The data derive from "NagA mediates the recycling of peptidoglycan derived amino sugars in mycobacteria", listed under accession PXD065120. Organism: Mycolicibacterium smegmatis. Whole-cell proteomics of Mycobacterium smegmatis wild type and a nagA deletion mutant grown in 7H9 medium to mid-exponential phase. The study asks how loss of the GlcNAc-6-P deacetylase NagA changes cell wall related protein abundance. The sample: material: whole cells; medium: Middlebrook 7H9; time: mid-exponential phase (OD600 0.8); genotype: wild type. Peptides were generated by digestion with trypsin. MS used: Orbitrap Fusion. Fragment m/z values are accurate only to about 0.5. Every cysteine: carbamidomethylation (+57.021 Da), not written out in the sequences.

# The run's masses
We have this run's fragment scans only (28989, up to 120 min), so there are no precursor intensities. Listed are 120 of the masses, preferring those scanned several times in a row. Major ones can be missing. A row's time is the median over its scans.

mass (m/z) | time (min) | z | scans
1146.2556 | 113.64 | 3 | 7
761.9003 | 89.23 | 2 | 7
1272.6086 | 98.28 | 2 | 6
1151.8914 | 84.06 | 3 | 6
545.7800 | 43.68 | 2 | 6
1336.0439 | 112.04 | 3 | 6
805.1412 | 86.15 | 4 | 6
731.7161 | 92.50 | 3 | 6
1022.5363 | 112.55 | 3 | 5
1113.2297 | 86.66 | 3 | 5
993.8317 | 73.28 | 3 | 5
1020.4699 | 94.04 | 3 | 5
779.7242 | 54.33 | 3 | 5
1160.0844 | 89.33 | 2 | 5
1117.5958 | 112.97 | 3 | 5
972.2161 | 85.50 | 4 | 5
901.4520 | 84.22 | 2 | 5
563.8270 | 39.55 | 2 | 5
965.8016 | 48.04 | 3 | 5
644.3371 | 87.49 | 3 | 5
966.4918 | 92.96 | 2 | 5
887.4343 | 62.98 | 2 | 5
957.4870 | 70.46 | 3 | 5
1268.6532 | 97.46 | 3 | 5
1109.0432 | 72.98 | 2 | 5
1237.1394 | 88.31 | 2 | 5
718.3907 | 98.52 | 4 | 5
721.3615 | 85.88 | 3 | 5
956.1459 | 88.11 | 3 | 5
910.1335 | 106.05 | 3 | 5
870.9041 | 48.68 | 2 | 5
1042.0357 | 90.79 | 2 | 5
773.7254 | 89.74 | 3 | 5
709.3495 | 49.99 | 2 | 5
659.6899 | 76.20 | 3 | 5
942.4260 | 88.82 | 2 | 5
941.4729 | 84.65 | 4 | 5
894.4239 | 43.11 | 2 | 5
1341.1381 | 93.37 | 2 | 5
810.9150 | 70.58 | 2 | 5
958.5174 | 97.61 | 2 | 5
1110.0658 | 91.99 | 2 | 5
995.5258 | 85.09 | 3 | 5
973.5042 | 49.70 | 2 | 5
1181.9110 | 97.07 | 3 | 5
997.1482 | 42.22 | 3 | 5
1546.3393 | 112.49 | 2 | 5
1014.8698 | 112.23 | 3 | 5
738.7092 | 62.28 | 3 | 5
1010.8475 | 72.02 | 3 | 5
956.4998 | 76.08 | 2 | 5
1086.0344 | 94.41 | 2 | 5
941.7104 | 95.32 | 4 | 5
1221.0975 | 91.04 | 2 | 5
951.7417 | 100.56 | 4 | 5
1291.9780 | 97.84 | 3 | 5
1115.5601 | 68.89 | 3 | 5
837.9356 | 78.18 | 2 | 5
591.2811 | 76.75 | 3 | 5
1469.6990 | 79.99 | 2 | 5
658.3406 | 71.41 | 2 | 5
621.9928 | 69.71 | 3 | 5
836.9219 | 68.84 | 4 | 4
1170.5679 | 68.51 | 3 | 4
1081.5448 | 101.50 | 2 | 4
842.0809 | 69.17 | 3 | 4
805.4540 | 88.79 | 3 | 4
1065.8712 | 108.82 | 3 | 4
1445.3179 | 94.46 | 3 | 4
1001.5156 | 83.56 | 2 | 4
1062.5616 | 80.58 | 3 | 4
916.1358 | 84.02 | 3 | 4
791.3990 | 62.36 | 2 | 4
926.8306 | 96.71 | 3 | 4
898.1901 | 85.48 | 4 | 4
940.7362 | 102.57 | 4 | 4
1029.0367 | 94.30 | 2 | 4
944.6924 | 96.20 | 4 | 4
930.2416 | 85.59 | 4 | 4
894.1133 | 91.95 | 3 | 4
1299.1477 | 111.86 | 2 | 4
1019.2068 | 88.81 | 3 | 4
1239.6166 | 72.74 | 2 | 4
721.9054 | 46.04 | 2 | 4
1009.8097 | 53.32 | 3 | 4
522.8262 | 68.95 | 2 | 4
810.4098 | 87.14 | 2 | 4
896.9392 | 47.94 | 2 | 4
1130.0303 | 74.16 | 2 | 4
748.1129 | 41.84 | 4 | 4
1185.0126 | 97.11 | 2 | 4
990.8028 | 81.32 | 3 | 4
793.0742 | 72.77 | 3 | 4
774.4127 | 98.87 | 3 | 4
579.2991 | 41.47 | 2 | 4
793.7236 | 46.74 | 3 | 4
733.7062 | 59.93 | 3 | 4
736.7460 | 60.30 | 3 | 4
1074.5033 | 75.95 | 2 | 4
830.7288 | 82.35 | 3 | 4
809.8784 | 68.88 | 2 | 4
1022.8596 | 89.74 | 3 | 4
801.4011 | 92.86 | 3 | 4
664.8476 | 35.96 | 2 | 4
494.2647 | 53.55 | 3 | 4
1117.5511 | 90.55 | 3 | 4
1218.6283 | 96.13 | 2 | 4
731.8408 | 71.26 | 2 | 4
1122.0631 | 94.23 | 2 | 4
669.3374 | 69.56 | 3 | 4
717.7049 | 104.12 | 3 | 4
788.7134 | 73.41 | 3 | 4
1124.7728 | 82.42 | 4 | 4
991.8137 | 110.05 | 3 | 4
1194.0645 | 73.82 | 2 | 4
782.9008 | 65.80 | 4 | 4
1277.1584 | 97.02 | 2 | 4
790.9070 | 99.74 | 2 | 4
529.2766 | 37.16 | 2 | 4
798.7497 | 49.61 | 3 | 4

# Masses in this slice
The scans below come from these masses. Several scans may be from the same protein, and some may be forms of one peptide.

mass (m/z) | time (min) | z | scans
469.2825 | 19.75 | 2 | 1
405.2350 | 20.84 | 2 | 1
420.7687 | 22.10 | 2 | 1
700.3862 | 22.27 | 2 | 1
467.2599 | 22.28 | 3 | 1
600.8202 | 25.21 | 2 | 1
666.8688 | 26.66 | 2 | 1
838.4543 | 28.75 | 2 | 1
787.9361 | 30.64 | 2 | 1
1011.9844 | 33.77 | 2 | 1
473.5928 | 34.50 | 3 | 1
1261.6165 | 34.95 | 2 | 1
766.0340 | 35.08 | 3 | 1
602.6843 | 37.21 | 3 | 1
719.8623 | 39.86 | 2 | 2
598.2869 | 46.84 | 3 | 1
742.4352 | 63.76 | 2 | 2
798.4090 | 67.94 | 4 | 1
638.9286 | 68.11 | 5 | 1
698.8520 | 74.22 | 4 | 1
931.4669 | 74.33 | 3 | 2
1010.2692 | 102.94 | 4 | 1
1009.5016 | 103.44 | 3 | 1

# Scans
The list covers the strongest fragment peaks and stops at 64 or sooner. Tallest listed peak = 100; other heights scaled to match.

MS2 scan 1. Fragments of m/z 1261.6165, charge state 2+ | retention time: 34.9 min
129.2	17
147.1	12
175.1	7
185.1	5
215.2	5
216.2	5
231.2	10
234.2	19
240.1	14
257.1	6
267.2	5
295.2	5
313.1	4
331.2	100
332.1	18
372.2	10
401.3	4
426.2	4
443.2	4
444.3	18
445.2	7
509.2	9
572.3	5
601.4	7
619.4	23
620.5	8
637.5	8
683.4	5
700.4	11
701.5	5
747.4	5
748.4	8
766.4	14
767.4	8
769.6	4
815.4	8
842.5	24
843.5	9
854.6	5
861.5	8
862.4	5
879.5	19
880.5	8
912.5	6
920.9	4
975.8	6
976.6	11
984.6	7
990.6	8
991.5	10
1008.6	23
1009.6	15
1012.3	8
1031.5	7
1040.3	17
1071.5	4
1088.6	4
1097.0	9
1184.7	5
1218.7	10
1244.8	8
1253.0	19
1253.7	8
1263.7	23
Peak labels: 331.2 is y3; 619.4 is b5-H2O; 1008.6 is b8; 879.5 is b7; 234.2 is y2; 444.3 is y4; 129.2 is y1-H2O; 1009.6 is b8 isotope; 766.4 is b6; 147.1 is y1; 700.4 is y6; 372.2 is b3; 991.5 is b8-NH3; 767.4 is b6 isotope; 637.5 is b5; 861.5 is b7-H2O; 620.5 is b5-H2O isotope; 880.5 is b7 isotope; 1012.3 is y18 2+; 990.6 is b8-H2O; 815.4 is y7; 748.4 is b6-H2O; 601.4 is y11 2+; 445.2 is y4 isotope; 215.2 is a2; 683.4 is y6-NH3; 1184.7 is y11-NH3; 701.5 is y6 isotope; 572.3 is y5; 313.1 is y3-H2O; 1088.6 is b9-NH3
Hits:
  ELEKHEIEPSESVEADQQIPSK (confident, 99%)
Protein: Multifunctional 2-oxoglutarate metabolism enzyme (kgd, A0R2B1)

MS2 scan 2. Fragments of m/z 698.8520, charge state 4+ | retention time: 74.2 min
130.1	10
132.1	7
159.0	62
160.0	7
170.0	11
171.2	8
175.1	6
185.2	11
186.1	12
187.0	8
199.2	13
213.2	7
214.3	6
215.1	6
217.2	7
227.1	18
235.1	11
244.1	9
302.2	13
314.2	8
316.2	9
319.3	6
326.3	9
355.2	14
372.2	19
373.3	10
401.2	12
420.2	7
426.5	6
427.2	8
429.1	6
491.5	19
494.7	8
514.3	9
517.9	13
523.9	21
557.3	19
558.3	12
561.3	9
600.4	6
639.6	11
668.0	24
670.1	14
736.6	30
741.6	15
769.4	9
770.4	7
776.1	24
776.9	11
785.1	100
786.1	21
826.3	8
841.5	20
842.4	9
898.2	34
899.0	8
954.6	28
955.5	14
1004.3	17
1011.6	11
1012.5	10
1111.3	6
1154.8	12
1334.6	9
Peak labels: 785.1 is y15 2+; 159.0 is W immonium; 898.2 is y17 2+; 736.6 is y14 2+; 954.6 is y9 or y18 2+; 668.0 is y13 2+; 523.9 is y15 3+; 841.5 is y16 2+; 372.2 is b3; 557.3 is y5; 491.5 is y14 3+; 1004.3 is y19 2+; 355.2 is b3-NH3; 302.2 is y3-NH3; 1154.8 is y22 2+; 639.6 is y12 2+; 1011.6 is y10; 1334.6 is y13; 244.1 is b2; 769.4 is y7; 826.3 is y8; 420.2 is y4; 1111.3 is y21 2+; 319.3 is y3; 175.1 is y1
Hits:
  WGQLSDVVLLLPHGHEGQGPDHTSGR (confident, 99%)
Protein: Multifunctional 2-oxoglutarate metabolism enzyme (kgd, A0R2B1)

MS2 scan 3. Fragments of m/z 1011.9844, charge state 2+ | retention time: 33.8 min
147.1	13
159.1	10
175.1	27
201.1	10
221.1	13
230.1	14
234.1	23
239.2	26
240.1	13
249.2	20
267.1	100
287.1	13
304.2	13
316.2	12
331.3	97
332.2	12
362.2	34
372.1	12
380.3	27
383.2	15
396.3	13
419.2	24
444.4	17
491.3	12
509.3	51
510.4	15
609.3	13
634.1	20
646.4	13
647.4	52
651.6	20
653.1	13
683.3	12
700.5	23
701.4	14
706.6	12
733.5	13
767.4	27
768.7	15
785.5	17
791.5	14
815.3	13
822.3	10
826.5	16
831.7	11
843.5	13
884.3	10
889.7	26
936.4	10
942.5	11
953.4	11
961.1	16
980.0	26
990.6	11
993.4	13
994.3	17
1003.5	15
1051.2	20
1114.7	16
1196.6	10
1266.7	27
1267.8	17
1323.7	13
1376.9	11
Against scan 1, the neutral mass is about 499.26 Da lighter. Recurring here: that scan's y1, y2, y3, y4 and y6. Shifted by that mass: that scan's b6 to 267.1 (b2 here), b7 to 380.3 (b3 here), b8 to 509.3 (b4 here).
Peak labels: 267.1 is b2; 331.3 is y3; 509.3 is b4; 362.2 is b3-H2O; 380.3 is b3; 239.2 is a2; 700.5 is y6; 234.1 is y2; 249.2 is b2-H2O; 444.4 is y4; 1114.7 is y10; 510.4 is b4 isotope; 1323.7 is b12; 147.1 is y1; 491.3 is b4-H2O; 990.6 is b9-H2O; 822.3 is b7
Hits:
  HEIEPSESVEADQQIPSK (confident, 99%)
Protein: Multifunctional 2-oxoglutarate metabolism enzyme (kgd, A0R2B1)

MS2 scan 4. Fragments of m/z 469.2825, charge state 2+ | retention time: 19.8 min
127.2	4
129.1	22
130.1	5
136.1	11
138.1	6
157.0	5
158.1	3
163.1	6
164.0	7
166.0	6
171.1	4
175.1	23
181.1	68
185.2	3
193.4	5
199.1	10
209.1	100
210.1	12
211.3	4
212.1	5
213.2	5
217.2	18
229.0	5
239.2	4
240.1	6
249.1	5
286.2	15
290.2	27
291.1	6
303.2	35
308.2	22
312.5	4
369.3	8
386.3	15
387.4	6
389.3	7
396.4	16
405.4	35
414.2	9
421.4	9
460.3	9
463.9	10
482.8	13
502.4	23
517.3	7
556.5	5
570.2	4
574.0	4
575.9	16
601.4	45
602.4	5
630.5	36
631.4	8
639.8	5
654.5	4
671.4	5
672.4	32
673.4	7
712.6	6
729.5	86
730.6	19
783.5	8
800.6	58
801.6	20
Peak labels: 209.1 is b2; 729.5 is y6; 181.1 is a2; 800.6 is y7; 630.5 is y5; 303.2 is y2; 290.2 is b3-H2O; 502.4 is b5-H2O; 308.2 is b3; 129.1 is y1-H2O; 801.6 is y7 isotope; 730.6 is y6 isotope; 396.4 is b7 2+; 286.2 is y2-NH3; 460.3 is prec-H2O 2+; 421.4 is b4; 631.4 is y5 isotope; 783.5 is y7-NH3; 517.3 is y4
Hits:
  HAVIVDRK (confident, 99%)
Protein: Multifunctional 2-oxoglutarate metabolism enzyme (kgd, A0R2B1)

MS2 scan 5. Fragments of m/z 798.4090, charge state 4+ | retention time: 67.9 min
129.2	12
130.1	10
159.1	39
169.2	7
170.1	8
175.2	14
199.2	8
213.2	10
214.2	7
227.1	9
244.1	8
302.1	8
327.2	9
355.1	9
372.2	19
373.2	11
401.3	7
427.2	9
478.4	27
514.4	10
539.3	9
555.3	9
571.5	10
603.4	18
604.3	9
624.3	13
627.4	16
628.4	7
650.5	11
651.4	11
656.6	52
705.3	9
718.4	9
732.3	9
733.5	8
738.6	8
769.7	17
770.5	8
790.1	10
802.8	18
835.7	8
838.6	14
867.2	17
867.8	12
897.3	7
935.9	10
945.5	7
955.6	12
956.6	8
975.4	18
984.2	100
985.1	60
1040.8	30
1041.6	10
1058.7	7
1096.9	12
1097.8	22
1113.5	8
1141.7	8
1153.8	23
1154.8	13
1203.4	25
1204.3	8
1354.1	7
Relative to scan 2, this peptide measures about 398.23 Da heavier. The peaks in common include that scan's b2, b3 and y1. Shifted by that mass, divided by the ion's charge: that scan's y5 to 955.6 (y8 here), y12 2+ to 838.6 (y15 2+ here), y13 2+ to 867.2 (y16 2+ here), y14 3+ to 624.3 (y17 3+ here), y16 2+ to 1040.8 (y19 2+ here).
Peak labels: 984.2 is y18 2+ or b18 2+; 656.6 is y18 3+ or b18 3+; 159.1 is W immonium; 1040.8 is y19 2+; 478.4 is y8 2+; 1203.4 is y22 2+; 1153.8 is y21 2+; 372.2 is b3; 802.8 is y22 3+; 769.7 is y21 3+ or y14 2+; 867.2 is y16 2+; 175.2 is y1; 838.6 is y15 2+; 624.3 is y17 3+; 1096.9 is y20 2+; 955.6 is y8; 555.3 is b5-NH3 or y4-H2O; 705.3 is y13 2+; 355.1 is b3-NH3; 956.6 is y8 isotope; 244.1 is b2; 835.7 is y23 3+; 1354.1 is y25 2+
Hits:
  WGQLSDVVLLLPHGHEGQGPDHTSGRIER (confident, 99%)
Protein: Multifunctional 2-oxoglutarate metabolism enzyme (kgd, A0R2B1)

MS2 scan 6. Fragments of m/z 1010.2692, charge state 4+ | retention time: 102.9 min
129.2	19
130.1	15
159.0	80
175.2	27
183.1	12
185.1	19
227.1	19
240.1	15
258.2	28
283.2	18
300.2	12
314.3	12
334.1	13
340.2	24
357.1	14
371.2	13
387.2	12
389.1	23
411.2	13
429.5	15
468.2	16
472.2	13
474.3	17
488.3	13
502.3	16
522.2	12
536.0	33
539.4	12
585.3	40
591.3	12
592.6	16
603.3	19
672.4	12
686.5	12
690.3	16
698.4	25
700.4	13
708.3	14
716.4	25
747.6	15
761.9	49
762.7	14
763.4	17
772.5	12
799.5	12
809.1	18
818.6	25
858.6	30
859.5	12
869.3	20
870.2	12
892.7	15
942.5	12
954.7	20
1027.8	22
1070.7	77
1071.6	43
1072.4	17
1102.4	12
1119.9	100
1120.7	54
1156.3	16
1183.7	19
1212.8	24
Peak labels: 1119.9 is y20 2+; 159.0 is W immonium; 1070.7 is y9; 761.9 is y13 2+; 1071.6 is y9 isotope; 536.0 is y9 2+; 858.6 is y7; 258.2 is b2; 175.2 is y1; 818.6 is y14 2+ or b6; 1212.8 is y21 2+; 1027.8 is y18 2+; 1183.7 is y10; 474.3 is b7 2+; 592.6 is y10 2+; 690.3 is b5; 591.3 is b4; 772.5 is b13 2+; 672.4 is b5-H2O; 859.5 is y7 isotope
Hits:
  EKFWVQEEPANQGAWPSFGLTLPEILPDHFTGLKR (fairly confident, 90%)
Protein: Multifunctional 2-oxoglutarate metabolism enzyme (kgd, A0R2B1)

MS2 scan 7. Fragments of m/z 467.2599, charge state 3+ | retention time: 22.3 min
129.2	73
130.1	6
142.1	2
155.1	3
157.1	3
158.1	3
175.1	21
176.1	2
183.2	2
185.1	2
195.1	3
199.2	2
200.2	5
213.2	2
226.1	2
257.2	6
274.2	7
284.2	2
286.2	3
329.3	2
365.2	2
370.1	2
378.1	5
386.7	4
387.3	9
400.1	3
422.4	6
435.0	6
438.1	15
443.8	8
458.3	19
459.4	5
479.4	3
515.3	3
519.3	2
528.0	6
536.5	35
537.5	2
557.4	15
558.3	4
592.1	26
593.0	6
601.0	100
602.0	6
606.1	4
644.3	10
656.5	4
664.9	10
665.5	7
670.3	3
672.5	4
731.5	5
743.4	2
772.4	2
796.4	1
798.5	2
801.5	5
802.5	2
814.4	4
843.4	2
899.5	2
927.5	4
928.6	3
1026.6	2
Peak labels: 601.0 is y10 2+; 536.5 is y9 2+; 592.1 is y10-H2O 2+; 175.1 is y1; 458.3 is y4; 557.4 is y5; 664.9 is y11 2+; 387.3 is y3; 274.2 is y2; 422.4 is b7 2+; 257.2 is y2-NH3; 459.4 is y4 isotope; 801.5 is y7; 200.2 is b2; 672.5 is y6; 558.3 is y5 isotope; 479.4 is y8 2+; 157.1 is y1-H2O; 843.4 is b7; 183.2 is b2-NH3; 329.3 is b3; 802.5 is y7 isotope
Hits:
  AKENREDVAIVR (confident, 99%)
Protein: Multifunctional 2-oxoglutarate metabolism enzyme (kgd, A0R2B1)

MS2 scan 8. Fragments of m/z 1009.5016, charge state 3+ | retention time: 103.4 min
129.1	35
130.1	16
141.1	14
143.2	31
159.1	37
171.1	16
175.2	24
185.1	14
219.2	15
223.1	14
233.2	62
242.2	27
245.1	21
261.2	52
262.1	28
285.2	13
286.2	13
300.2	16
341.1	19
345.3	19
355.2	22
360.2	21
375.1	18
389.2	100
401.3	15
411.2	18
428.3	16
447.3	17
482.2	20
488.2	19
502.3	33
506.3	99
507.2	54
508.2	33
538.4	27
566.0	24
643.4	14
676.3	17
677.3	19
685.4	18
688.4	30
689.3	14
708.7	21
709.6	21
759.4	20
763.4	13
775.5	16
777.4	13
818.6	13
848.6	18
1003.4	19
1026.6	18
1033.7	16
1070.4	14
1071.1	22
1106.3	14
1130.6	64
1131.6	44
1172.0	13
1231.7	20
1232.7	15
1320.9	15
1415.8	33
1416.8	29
Peak labels: 389.2 is b3; 1130.6 is y9; 233.2 is a2; 261.2 is b2; 1131.6 is y9 isotope; 159.1 is W immonium; 502.3 is b4; 1415.8 is y12; 688.4 is b5; 1416.8 is y12 isotope; 538.4 is y4; 566.0 is y9 2+; 175.2 is y1; 1231.7 is y10; 759.4 is b6; 848.6 is y6; 685.4 is y5; 1033.7 is y8; 1232.7 is y10 isotope; 401.3 is y3; 689.3 is b5 isotope; 1070.4 is y19 2+; 1172.0 is b21 2+
Hits:
  FLQLWAEGSM[Oxidation]TIAM[Oxidation]PSTPANYFHLLR (confident, 99%)
Protein: Multifunctional 2-oxoglutarate metabolism enzyme (kgd, A0R2B1)

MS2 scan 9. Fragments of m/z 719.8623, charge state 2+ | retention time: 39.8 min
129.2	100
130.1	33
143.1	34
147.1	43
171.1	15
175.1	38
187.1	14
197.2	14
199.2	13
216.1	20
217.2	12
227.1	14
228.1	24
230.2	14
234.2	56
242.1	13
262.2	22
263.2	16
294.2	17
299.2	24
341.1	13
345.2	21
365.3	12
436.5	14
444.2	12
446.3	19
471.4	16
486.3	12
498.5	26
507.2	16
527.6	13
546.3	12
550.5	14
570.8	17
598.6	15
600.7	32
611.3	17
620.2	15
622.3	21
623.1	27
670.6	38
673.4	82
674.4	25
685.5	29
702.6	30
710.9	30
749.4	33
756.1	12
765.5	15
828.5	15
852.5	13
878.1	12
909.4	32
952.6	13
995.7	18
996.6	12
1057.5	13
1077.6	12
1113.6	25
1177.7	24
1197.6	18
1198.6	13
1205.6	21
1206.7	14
Peak labels: 129.2 is y1-H2O; 234.2 is y2; 147.1 is y1; 143.1 is b2; 710.9 is prec-H2O 2+; 498.5 is y8 2+; 345.2 is y3-H2O; 1205.6 is b11; 216.1 is y2-H2O; 446.3 is y4-H2O; 1197.6 is y10; 995.7 is y8; 611.3 is y5; 828.5 is b8; 1206.7 is b11 isotope; 242.1 is b3; 1198.6 is y10 isotope; 996.6 is y8 isotope; 444.2 is b5
Hits:
  AAVSDIRDFTESK (confident, 99%)
Protein: Multifunctional 2-oxoglutarate metabolism enzyme (kgd, A0R2B1)

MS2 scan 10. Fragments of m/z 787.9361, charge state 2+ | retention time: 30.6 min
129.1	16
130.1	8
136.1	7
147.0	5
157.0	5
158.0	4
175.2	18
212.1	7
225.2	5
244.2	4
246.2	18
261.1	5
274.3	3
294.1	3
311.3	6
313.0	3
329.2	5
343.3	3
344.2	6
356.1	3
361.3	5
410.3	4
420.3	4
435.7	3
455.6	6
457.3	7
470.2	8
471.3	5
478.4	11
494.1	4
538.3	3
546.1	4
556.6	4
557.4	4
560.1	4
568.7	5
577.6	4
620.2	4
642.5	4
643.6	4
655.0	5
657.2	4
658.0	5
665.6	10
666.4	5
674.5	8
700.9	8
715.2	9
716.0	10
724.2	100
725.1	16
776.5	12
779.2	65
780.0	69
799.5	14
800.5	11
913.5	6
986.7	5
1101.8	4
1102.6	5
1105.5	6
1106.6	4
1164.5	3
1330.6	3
Peak labels: 779.2 is prec-H2O 2+; 246.2 is y2; 129.1 is a1 or y1-H2O; 799.5 is b7; 776.5 is y6; 478.4 is b8 2+; 665.6 is b11 2+; 715.2 is b12 2+; 700.9 is y12-H2O 2+; 470.2 is b4; 457.3 is y4; 136.1 is Y immonium; 1105.5 is y9; 147.0 is y1; 1106.6 is y9 isotope; 620.2 is y5
Hits:
  RLAETLDRYPNVK (confident, 99%)
Protein: Multifunctional 2-oxoglutarate metabolism enzyme (kgd, A0R2B1)

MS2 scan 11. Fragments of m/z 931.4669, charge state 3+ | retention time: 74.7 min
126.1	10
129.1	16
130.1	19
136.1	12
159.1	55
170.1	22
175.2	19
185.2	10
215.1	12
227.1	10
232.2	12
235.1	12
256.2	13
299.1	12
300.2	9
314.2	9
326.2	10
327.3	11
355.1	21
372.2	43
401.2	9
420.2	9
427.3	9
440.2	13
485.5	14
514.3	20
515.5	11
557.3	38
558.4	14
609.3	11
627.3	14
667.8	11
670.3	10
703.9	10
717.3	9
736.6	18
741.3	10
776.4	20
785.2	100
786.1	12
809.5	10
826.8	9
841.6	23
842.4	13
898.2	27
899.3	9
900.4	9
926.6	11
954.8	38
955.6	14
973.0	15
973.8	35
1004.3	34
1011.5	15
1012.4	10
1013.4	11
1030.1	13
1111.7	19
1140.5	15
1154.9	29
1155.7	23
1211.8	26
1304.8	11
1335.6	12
The same neutral mass as scan 2, at another charge and at about the same time. The peaks in common include that scan's y10, y13 2+, y14 2+, y15 2+, y16 2+, y17 2+, y19 2+ and y22 2+.
Peak labels: 785.2 is y15 2+; 159.1 is W immonium; 372.2 is b3; 557.3 is y5; 954.8 is y18 2+; 1004.3 is y19 2+; 1154.9 is y22 2+; 898.2 is y17 2+; 841.6 is y16 2+; 175.2 is y1; 1111.7 is b10; 736.6 is y14 2+; 1011.5 is y10; 1140.5 is y11; 558.4 is y5 isotope; 215.1 is y2-NH3; 232.2 is y2; 1304.8 is b12-NH3; 667.8 is y13 2+; 741.3 is y21 3+; 1012.4 is y10 isotope; 670.3 is b6-NH3; 420.2 is y4
Hits:
  WGQLSDVVLLLPHGHEGQGPDHTSGR (confident, 99%)
Protein: Multifunctional 2-oxoglutarate metabolism enzyme (kgd, A0R2B1)

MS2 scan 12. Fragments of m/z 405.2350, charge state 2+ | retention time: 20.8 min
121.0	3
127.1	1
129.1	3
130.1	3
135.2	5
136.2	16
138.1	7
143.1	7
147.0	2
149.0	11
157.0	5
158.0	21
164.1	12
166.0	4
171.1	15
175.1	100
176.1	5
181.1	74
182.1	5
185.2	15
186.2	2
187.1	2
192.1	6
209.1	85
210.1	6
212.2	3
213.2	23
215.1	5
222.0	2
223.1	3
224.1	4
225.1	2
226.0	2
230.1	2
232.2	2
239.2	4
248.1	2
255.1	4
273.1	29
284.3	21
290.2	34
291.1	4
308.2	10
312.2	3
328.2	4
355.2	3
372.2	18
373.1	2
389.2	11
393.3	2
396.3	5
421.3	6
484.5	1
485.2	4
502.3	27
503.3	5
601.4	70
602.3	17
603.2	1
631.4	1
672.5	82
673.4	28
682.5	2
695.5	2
Compared with scan 4, this peptide measures about 128.10 Da lighter. Recurring here: scan 4's b2, b3 and b4. Shifted by that mass: that scan's y2 to 175.1 (y1 here), y4 to 389.2 (y3 here), y5 to 502.3 (y4 here), y6 to 601.4 (y5 here), y7 to 672.5 (y6 here).
Peak labels: 175.1 is y1; 209.1 is b2; 672.5 is y6; 181.1 is a2; 601.4 is y5; 290.2 is y2; 273.1 is y2-NH3; 673.4 is y6 isotope; 502.3 is y4; 158.0 is y1-NH3; 372.2 is y3-NH3; 602.3 is y5 isotope; 389.2 is y3; 308.2 is b3; 421.3 is b4; 503.3 is y4 isotope; 373.1 is y3-NH3 isotope; 393.3 is a4
Hits:
  HAVIVDR (confident, 99%)
Protein: Multifunctional 2-oxoglutarate metabolism enzyme (kgd, A0R2B1)

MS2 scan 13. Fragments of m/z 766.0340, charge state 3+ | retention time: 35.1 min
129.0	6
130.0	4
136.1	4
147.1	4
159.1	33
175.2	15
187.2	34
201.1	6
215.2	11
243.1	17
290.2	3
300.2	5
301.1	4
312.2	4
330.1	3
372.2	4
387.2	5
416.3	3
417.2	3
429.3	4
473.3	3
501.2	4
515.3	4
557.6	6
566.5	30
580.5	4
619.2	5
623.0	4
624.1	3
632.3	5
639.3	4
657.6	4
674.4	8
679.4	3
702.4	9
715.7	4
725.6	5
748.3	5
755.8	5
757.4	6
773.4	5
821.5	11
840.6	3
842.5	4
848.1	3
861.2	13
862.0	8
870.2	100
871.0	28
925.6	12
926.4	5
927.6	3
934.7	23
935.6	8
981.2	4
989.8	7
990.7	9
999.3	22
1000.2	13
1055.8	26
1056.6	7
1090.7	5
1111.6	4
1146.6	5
Peak labels: 870.2 is y15 2+; 187.2 is b2; 159.1 is a2; 566.5 is y10 2+; 1055.8 is y18 2+; 934.7 is y16 2+; 999.3 is y17 2+; 175.2 is y1; 861.2 is y15-H2O 2+ or y15-NH3 2+; 925.6 is y16-H2O 2+; 821.5 is y14 2+; 215.2 is b4 2+; 773.4 is y6; 300.2 is b3; 429.3 is b4; 136.1 is Y immonium; 840.6 is b15 2+
Hits:
  SVLEEPMYTDGEGDRNKVTR (confident, 99%)
Protein: Multifunctional 2-oxoglutarate metabolism enzyme (kgd, A0R2B1)

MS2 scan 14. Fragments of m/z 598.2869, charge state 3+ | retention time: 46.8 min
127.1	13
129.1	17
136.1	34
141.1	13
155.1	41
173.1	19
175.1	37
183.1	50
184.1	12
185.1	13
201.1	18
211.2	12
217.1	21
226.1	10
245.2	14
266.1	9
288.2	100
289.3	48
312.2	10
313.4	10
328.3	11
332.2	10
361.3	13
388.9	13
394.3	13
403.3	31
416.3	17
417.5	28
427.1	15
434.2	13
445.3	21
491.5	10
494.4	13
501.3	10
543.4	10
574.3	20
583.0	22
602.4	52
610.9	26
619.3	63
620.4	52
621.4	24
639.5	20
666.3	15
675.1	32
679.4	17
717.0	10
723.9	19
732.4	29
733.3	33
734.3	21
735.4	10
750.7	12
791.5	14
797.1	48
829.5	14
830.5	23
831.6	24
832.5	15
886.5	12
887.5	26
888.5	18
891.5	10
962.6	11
Peak labels: 602.4 is y5; 183.1 is b2-H2O; 797.1 is y13 2+; 175.1 is y1; 136.1 is Y immonium; 675.1 is y11 2+; 732.4 is y12 2+; 417.5 is y3; 583.0 is y9 2+; 445.3 is b4; 639.5 is y10 2+; 201.1 is b2; 312.2 is b3-H2O
Hits:
  EAEDALRDYQGQLER (confident, 99%)
Protein: Multifunctional 2-oxoglutarate metabolism enzyme (kgd, A0R2B1)

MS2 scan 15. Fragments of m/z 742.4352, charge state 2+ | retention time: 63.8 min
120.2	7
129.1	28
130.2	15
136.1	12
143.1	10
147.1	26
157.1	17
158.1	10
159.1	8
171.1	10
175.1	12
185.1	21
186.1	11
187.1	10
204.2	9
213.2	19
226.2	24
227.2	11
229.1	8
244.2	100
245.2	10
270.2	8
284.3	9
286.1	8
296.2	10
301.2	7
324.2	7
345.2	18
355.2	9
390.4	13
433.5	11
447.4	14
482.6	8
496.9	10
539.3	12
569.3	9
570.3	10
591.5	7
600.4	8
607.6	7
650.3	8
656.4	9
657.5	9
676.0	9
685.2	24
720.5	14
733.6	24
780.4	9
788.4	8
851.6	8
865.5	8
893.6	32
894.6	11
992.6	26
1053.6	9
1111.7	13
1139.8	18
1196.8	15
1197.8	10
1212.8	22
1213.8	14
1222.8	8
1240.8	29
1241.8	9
Peak labels: 244.2 is y2; 893.6 is b8; 1240.8 is b11; 129.1 is y1-H2O; 147.1 is y1; 992.6 is b9; 226.2 is y2-H2O; 733.6 is prec-H2O 2+; 685.2 is y12 2+; 1139.8 is b10; 345.2 is y3; 447.4 is b8 2+; 1111.7 is a10; 894.6 is b8 isotope; 570.3 is b5; 496.9 is b9 2+; 780.4 is b7; 1241.8 is b11 isotope; 286.1 is b3; 1222.8 is b11-H2O; 650.3 is b6-NH3; 865.5 is a8; 591.5 is y5; 120.2 is F immonium
Hits:
  DGIQRPLIVFTPK (confident, 99%)
Protein: Multifunctional 2-oxoglutarate metabolism enzyme (kgd, A0R2B1)

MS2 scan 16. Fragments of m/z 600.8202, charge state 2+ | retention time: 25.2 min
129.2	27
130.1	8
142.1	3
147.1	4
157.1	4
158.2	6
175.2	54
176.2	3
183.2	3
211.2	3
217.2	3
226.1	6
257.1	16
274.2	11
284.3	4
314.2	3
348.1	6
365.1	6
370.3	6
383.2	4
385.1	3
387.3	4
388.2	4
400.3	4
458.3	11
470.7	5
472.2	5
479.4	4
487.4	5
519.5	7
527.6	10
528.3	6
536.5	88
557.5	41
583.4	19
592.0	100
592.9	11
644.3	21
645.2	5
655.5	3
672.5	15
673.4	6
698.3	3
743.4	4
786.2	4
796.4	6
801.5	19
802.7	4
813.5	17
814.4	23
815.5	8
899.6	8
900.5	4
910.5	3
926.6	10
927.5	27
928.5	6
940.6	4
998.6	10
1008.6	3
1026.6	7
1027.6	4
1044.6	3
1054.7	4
Relative to scan 7, the neutral mass is about 199.13 Da lighter. Recurring here: that scan's y2, y3, y4, y5, y6, y7, y8 2+ and y9 2+. Moved by the same mass: scan 7's b7 to 644.3 (b5 here).
Peak labels: 592.0 is prec-H2O 2+; 536.5 is y9 2+; 175.2 is y1; 557.5 is y5; 927.5 is b8; 814.4 is b7; 644.3 is b5; 801.5 is y7; 257.1 is y2-NH3; 672.5 is y6; 458.3 is y4; 274.2 is y2; 527.6 is y9-H2O 2+; 998.6 is a9; 815.5 is b7 isotope; 1026.6 is b9; 796.4 is b7-H2O; 673.4 is y6 isotope; 158.2 is y1-NH3; 370.3 is y3-NH3; 928.5 is b8 isotope; 226.1 is b2-H2O; 645.2 is b5 isotope; 1027.6 is b9 isotope; 479.4 is y8 2+; 802.7 is y7 isotope; 400.3 is b3; 387.3 is y3; 940.6 is y8-NH3; 383.2 is b3-NH3; 743.4 is b6; 157.1 is y1-H2O; 910.5 is b8-NH3; 1008.6 is b9-H2O
Hits:
  ENREDVAIVR (confident, 99%)
Protein: Multifunctional 2-oxoglutarate metabolism enzyme (kgd, A0R2B1)

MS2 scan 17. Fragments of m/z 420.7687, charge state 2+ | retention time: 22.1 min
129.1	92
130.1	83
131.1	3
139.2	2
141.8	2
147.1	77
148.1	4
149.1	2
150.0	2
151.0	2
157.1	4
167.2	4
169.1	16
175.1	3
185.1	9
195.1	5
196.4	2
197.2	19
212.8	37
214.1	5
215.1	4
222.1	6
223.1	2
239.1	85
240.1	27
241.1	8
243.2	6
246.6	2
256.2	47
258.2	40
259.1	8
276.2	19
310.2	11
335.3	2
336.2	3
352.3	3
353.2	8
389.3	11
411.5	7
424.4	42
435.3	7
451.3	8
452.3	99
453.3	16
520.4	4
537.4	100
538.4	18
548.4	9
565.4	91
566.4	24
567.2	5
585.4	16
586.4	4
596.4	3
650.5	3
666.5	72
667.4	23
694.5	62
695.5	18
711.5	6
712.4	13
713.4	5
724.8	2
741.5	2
Peak labels: 452.3 is b4; 129.1 is y1-H2O; 565.4 is b5; 239.1 is b2-NH3; 147.1 is y1; 694.5 is b6; 256.2 is b2; 566.4 is b5 isotope; 276.2 is y2; 695.5 is b6 isotope; 585.4 is y5; 453.3 is b4 isotope; 389.3 is y3; 548.4 is b5-NH3; 353.2 is b3; 435.3 is b4-NH3; 586.4 is y5 isotope; 336.2 is b3-NH3; 335.3 is b3-H2O; 741.5 is y6
Hits:
  VRPVLEK (confident, 99%)
Protein: Multifunctional 2-oxoglutarate metabolism enzyme (kgd, A0R2B1)

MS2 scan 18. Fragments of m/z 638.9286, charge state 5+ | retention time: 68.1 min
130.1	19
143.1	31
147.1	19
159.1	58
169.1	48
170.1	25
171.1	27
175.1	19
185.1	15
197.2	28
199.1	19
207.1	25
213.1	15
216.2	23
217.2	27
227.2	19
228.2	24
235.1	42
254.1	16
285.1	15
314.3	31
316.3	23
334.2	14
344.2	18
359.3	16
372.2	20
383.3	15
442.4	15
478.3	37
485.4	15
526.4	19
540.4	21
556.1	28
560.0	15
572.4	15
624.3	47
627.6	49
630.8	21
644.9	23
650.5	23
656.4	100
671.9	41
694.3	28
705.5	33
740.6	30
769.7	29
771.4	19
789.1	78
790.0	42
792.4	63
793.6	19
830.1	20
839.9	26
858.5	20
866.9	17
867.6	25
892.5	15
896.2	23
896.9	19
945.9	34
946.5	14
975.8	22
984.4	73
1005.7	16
The same neutral mass as scan 5, at another charge and at about the same time. Shared peaks include that scan's b3, y1, y8 2+, y13 2+, y16 2+ and y17 3+.
Peak labels: 656.4 is y18 3+ or b18 3+; 984.4 is b18 2+ or y18 2+; 159.1 is W immonium; 624.3 is y17 3+; 478.3 is y8 2+; 705.5 is y13 2+; 769.7 is y14 2+ or y21 3+; 694.3 is y19 3+; 216.2 is a2; 372.2 is b3; 175.1 is y1; 344.2 is a3 or b6 2+; 866.9 is y16 2+; 359.3 is y6 2+; 572.4 is b5; 485.4 is b4
Hits:
  WGQLSDVVLLLPHGHEGQGPDHTSGRIER (fairly confident, 90%)
Protein: Multifunctional 2-oxoglutarate metabolism enzyme (kgd, A0R2B1)

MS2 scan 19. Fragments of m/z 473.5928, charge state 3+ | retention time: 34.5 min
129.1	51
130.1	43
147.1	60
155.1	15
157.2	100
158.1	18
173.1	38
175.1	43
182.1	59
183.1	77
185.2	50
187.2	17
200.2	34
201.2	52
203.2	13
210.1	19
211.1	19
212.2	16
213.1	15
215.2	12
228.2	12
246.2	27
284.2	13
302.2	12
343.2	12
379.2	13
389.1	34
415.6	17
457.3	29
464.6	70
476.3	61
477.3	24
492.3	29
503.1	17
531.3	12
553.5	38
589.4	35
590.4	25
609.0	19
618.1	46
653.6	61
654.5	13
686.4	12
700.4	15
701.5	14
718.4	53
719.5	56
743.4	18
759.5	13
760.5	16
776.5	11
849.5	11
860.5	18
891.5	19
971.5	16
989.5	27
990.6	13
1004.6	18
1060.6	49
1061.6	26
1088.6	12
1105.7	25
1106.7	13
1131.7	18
Compared with scan 10, the neutral mass is about 156.10 Da lighter. Shared peaks include scan 10's y1, y2, y4, y6 and y9.
Peak labels: 157.2 is a2; 653.6 is y11 2+; 147.1 is y1; 129.1 is y1-H2O; 185.2 is b2; 618.1 is y10 2+; 553.5 is y9 2+; 389.1 is y6 2+; 457.3 is y4; 246.2 is y2; 1105.7 is y9; 891.5 is y7; 1004.6 is y8; 503.1 is y8 2+; 1106.7 is y9 isotope; 343.2 is y3-NH3; 228.2 is y2-H2O; 776.5 is y6
Hits:
  LAETLDRYPNVK (confident, 99%)
Protein: Multifunctional 2-oxoglutarate metabolism enzyme (kgd, A0R2B1)

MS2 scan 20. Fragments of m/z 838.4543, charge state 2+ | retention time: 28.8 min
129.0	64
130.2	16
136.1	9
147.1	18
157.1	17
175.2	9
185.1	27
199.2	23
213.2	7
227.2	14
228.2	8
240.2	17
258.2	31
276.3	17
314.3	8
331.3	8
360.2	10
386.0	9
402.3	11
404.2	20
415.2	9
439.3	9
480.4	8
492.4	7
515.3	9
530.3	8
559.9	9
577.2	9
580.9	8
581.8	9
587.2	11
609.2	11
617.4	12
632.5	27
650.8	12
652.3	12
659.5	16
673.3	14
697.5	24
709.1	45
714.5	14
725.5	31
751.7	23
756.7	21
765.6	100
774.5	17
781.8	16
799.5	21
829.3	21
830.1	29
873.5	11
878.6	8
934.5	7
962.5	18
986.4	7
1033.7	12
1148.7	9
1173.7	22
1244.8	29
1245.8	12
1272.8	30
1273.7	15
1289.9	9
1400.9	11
Against scan 19, this peptide measures about 257.14 Da heavier. Shared peaks include that scan's b2 and y1. Shifted by that mass: that scan's y4 to 714.5 (y6 here), y6 to 1033.7 (y8 here), y7 to 1148.7 (y9 here).
Peak labels: 765.6 is b13 2+; 129.0 is y1-H2O; 258.2 is y2-H2O; 1272.8 is b11; 1244.8 is y10-NH3 or a11; 185.1 is b2; 697.5 is y6-NH3; 1173.7 is b10; 799.5 is b7; 404.2 is y3; 962.5 is b8; 147.1 is y1; 157.1 is a2; 276.3 is y2; 1273.7 is b11 isotope; 714.5 is y6; 1033.7 is y8; 617.4 is y5; 1400.9 is b12; 1148.7 is y9; 439.3 is y7 2+; 136.1 is Y immonium; 415.2 is b4; 314.3 is b3; 530.3 is b9 2+; 934.5 is a8
Hits:
  LAETLDRYPNVKEK (confident, 99%)
Protein: Multifunctional 2-oxoglutarate metabolism enzyme (kgd, A0R2B1)

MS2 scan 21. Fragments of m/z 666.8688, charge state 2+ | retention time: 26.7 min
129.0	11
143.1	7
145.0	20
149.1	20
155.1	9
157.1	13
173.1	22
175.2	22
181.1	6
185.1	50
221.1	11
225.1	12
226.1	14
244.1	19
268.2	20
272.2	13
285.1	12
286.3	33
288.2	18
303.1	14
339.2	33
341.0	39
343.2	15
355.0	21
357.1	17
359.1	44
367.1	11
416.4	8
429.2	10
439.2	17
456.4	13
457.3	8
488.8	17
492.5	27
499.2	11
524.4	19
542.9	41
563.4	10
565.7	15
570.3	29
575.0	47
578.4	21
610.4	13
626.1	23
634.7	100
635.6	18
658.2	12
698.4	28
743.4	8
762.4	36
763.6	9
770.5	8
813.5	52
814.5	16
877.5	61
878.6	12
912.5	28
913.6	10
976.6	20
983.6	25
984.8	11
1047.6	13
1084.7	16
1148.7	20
Peak labels: 877.5 is y7; 185.1 is b2; 575.0 is y10 2+; 762.4 is y6; 339.2 is b4-H2O; 286.3 is b3; 175.2 is y1; 268.2 is b3-H2O; 976.6 is y8; 1148.7 is y10; 524.4 is y9 2+; 357.1 is b4; 303.1 is y2; 1047.6 is y9; 610.4 is y11 2+; 157.1 is y1-H2O or a2; 456.4 is b5; 658.2 is prec-H2O 2+; 878.6 is y7 isotope; 563.4 is y4; 763.6 is y6 isotope; 770.5 is b8; 416.4 is y3; 143.1 is y2-H2O 2+
Hits:
  LATAVDKAM[Oxidation]LQR (confident, 99%)
Protein: Multifunctional 2-oxoglutarate metabolism enzyme (kgd, A0R2B1)

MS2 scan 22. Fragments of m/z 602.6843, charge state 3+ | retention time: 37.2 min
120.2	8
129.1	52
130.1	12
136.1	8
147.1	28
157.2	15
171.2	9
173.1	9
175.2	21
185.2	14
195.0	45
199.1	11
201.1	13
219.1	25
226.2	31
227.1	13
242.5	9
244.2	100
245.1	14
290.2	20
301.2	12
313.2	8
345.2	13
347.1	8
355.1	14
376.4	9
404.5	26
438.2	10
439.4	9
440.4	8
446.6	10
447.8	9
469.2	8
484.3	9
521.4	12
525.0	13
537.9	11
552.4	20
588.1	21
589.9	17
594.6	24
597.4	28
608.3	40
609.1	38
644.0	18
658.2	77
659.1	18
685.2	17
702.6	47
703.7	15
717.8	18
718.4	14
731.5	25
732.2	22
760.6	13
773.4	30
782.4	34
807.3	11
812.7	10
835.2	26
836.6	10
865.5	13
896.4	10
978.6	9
Relative to scan 15, the neutral mass is about 322.18 Da heavier. Recurring here: scan 15's y1, y2, y3 and y12 2+. Moved by the same mass, divided by the ion's charge: that scan's b9 2+ to 658.2 (b12 2+ here).
Peak labels: 244.2 is y2; 658.2 is b12 2+; 129.1 is y1-H2O; 195.0 is b2; 608.3 is b6 or b11 2+; 782.4 is b14 2+; 226.2 is y2-H2O; 147.1 is y1; 835.2 is y15 2+; 731.5 is b13 2+; 685.2 is y12 2+; 718.4 is b7-H2O; 345.2 is y3; 446.6 is b8 2+; 173.1 is y3 2+; 120.2 is F immonium
Hits:
  HGKDGIQRPLIVFTPK (confident, 99%)
Protein: Multifunctional 2-oxoglutarate metabolism enzyme (kgd, A0R2B1)

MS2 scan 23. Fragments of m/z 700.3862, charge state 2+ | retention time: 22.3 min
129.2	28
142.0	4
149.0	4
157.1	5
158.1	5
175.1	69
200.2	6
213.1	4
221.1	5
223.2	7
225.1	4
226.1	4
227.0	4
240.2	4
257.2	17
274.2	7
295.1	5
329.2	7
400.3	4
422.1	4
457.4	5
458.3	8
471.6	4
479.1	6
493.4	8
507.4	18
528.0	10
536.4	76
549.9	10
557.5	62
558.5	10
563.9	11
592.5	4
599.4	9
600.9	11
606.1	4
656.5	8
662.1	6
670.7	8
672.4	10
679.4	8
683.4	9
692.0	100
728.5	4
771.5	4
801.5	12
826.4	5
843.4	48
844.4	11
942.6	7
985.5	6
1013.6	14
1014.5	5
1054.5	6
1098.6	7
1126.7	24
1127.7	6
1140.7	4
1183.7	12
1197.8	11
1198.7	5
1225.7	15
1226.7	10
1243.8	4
Same neutral mass as scan 7, at another charge and at about the same time. Shared peaks include scan 7's y1, y2, y4, y5, y6, y7, y9 2+ and y10 2+.
Peak labels: 536.4 is y9 2+; 175.1 is y1; 557.5 is y5; 843.4 is b7; 1126.7 is b10; 507.4 is b9 2+; 257.2 is y2-NH3; 1225.7 is b11; 1013.6 is b9; 1183.7 is y10-NH3; 801.5 is y7; 563.9 is b10 2+; 600.9 is y10 2+; 844.4 is b7 isotope; 672.4 is y6; 1226.7 is b11 isotope; 558.5 is y5 isotope; 599.4 is b5; 458.3 is y4; 329.2 is b3; 1098.6 is a10; 274.2 is y2; 942.6 is b8; 200.2 is b2; 1127.7 is b10 isotope; 985.5 is a9; 1054.5 is y9-NH3; 1014.5 is b9 isotope; 826.4 is b7-NH3; 157.1 is y1-H2O; 728.5 is b6
Hits:
  AKENREDVAIVR (confident, 99%)
Protein: Multifunctional 2-oxoglutarate metabolism enzyme (kgd, A0R2B1)

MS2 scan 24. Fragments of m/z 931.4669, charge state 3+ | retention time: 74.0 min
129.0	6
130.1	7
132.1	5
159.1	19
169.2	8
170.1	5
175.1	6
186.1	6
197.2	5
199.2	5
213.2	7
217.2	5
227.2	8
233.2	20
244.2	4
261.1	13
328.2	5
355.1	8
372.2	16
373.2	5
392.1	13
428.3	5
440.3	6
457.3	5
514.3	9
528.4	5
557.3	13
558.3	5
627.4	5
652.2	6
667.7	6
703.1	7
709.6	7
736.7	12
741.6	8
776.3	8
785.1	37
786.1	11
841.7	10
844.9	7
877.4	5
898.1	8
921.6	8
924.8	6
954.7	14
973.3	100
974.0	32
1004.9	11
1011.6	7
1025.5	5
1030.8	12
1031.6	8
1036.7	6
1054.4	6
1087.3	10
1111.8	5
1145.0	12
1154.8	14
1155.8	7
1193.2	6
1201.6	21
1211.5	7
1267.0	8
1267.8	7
The same precursor as scan 11. Shared peaks include scan 11's y1, y5, y10, y14 2+, y15 2+, y16 2+, y17 2+ and y22 2+.
Peak labels: 785.1 is y15 2+; 159.1 is W immonium; 372.2 is b3; 954.7 is y18 2+ or y9; 1154.8 is y22 2+; 557.3 is y5; 736.7 is y14 2+; 841.7 is y16 2+; 898.1 is y17 2+; 355.1 is b3-NH3; 1011.6 is y10; 175.1 is y1; 373.2 is b3 isotope; 558.3 is y5 isotope; 244.2 is b2
Hits:
  WGQLSDVVLLLPHGHEGQGPDHTSGR (confident, 99%)
Protein: Multifunctional 2-oxoglutarate metabolism enzyme (kgd, A0R2B1)

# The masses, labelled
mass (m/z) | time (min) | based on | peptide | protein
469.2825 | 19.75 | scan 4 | HAVIVDRK | kgd
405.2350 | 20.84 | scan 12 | HAVIVDR | kgd
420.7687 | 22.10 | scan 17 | VRPVLEK | kgd
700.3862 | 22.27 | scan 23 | AKENREDVAIVR | kgd
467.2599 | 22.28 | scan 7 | AKENREDVAIVR | kgd
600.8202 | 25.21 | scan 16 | ENREDVAIVR | kgd
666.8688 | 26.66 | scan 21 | LATAVDKAM[Oxidation]LQR | kgd
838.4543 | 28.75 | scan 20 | LAETLDRYPNVKEK | kgd
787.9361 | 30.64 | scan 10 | RLAETLDRYPNVK | kgd
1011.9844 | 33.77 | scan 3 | HEIEPSESVEADQQIPSK | kgd
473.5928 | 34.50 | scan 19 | LAETLDRYPNVK | kgd
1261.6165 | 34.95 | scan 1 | ELEKHEIEPSESVEADQQIPSK | kgd
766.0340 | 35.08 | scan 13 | SVLEEPMYTDGEGDRNKVTR | kgd
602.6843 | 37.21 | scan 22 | HGKDGIQRPLIVFTPK | kgd
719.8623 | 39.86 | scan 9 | AAVSDIRDFTESK | kgd
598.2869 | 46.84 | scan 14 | EAEDALRDYQGQLER | kgd
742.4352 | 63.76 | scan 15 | DGIQRPLIVFTPK | kgd
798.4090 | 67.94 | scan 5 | WGQLSDVVLLLPHGHEGQGPDHTSGRIER | kgd
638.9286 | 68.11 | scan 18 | WGQLSDVVLLLPHGHEGQGPDHTSGRIER | kgd
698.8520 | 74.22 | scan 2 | WGQLSDVVLLLPHGHEGQGPDHTSGR | kgd
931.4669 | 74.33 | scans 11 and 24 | WGQLSDVVLLLPHGHEGQGPDHTSGR | kgd
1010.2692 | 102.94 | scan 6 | EKFWVQEEPANQGAWPSFGLTLPEILPDHFTGLKR | kgd
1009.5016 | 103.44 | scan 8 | FLQLWAEGSM[Oxidation]TIAM[Oxidation]PSTPANYFHLLR | kgd

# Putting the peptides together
- Scans 1, 2, 3, 4, 5, 6, 7, 8, 9, 10, 11, 12, 13, 14, 15, 16, 17, 18, 19, 20, 21, 22, 23 and 24: 20 peptides of Multifunctional 2-oxoglutarate metabolism enzyme (kgd, A0R2B1). These scans cover residues 788-802, 809-842, 860-866, 912-919, 999-1053, 1055-1070, 1077-1089, 1092-1111, 1128-1139 and 1150-1197 of its 1227 residues.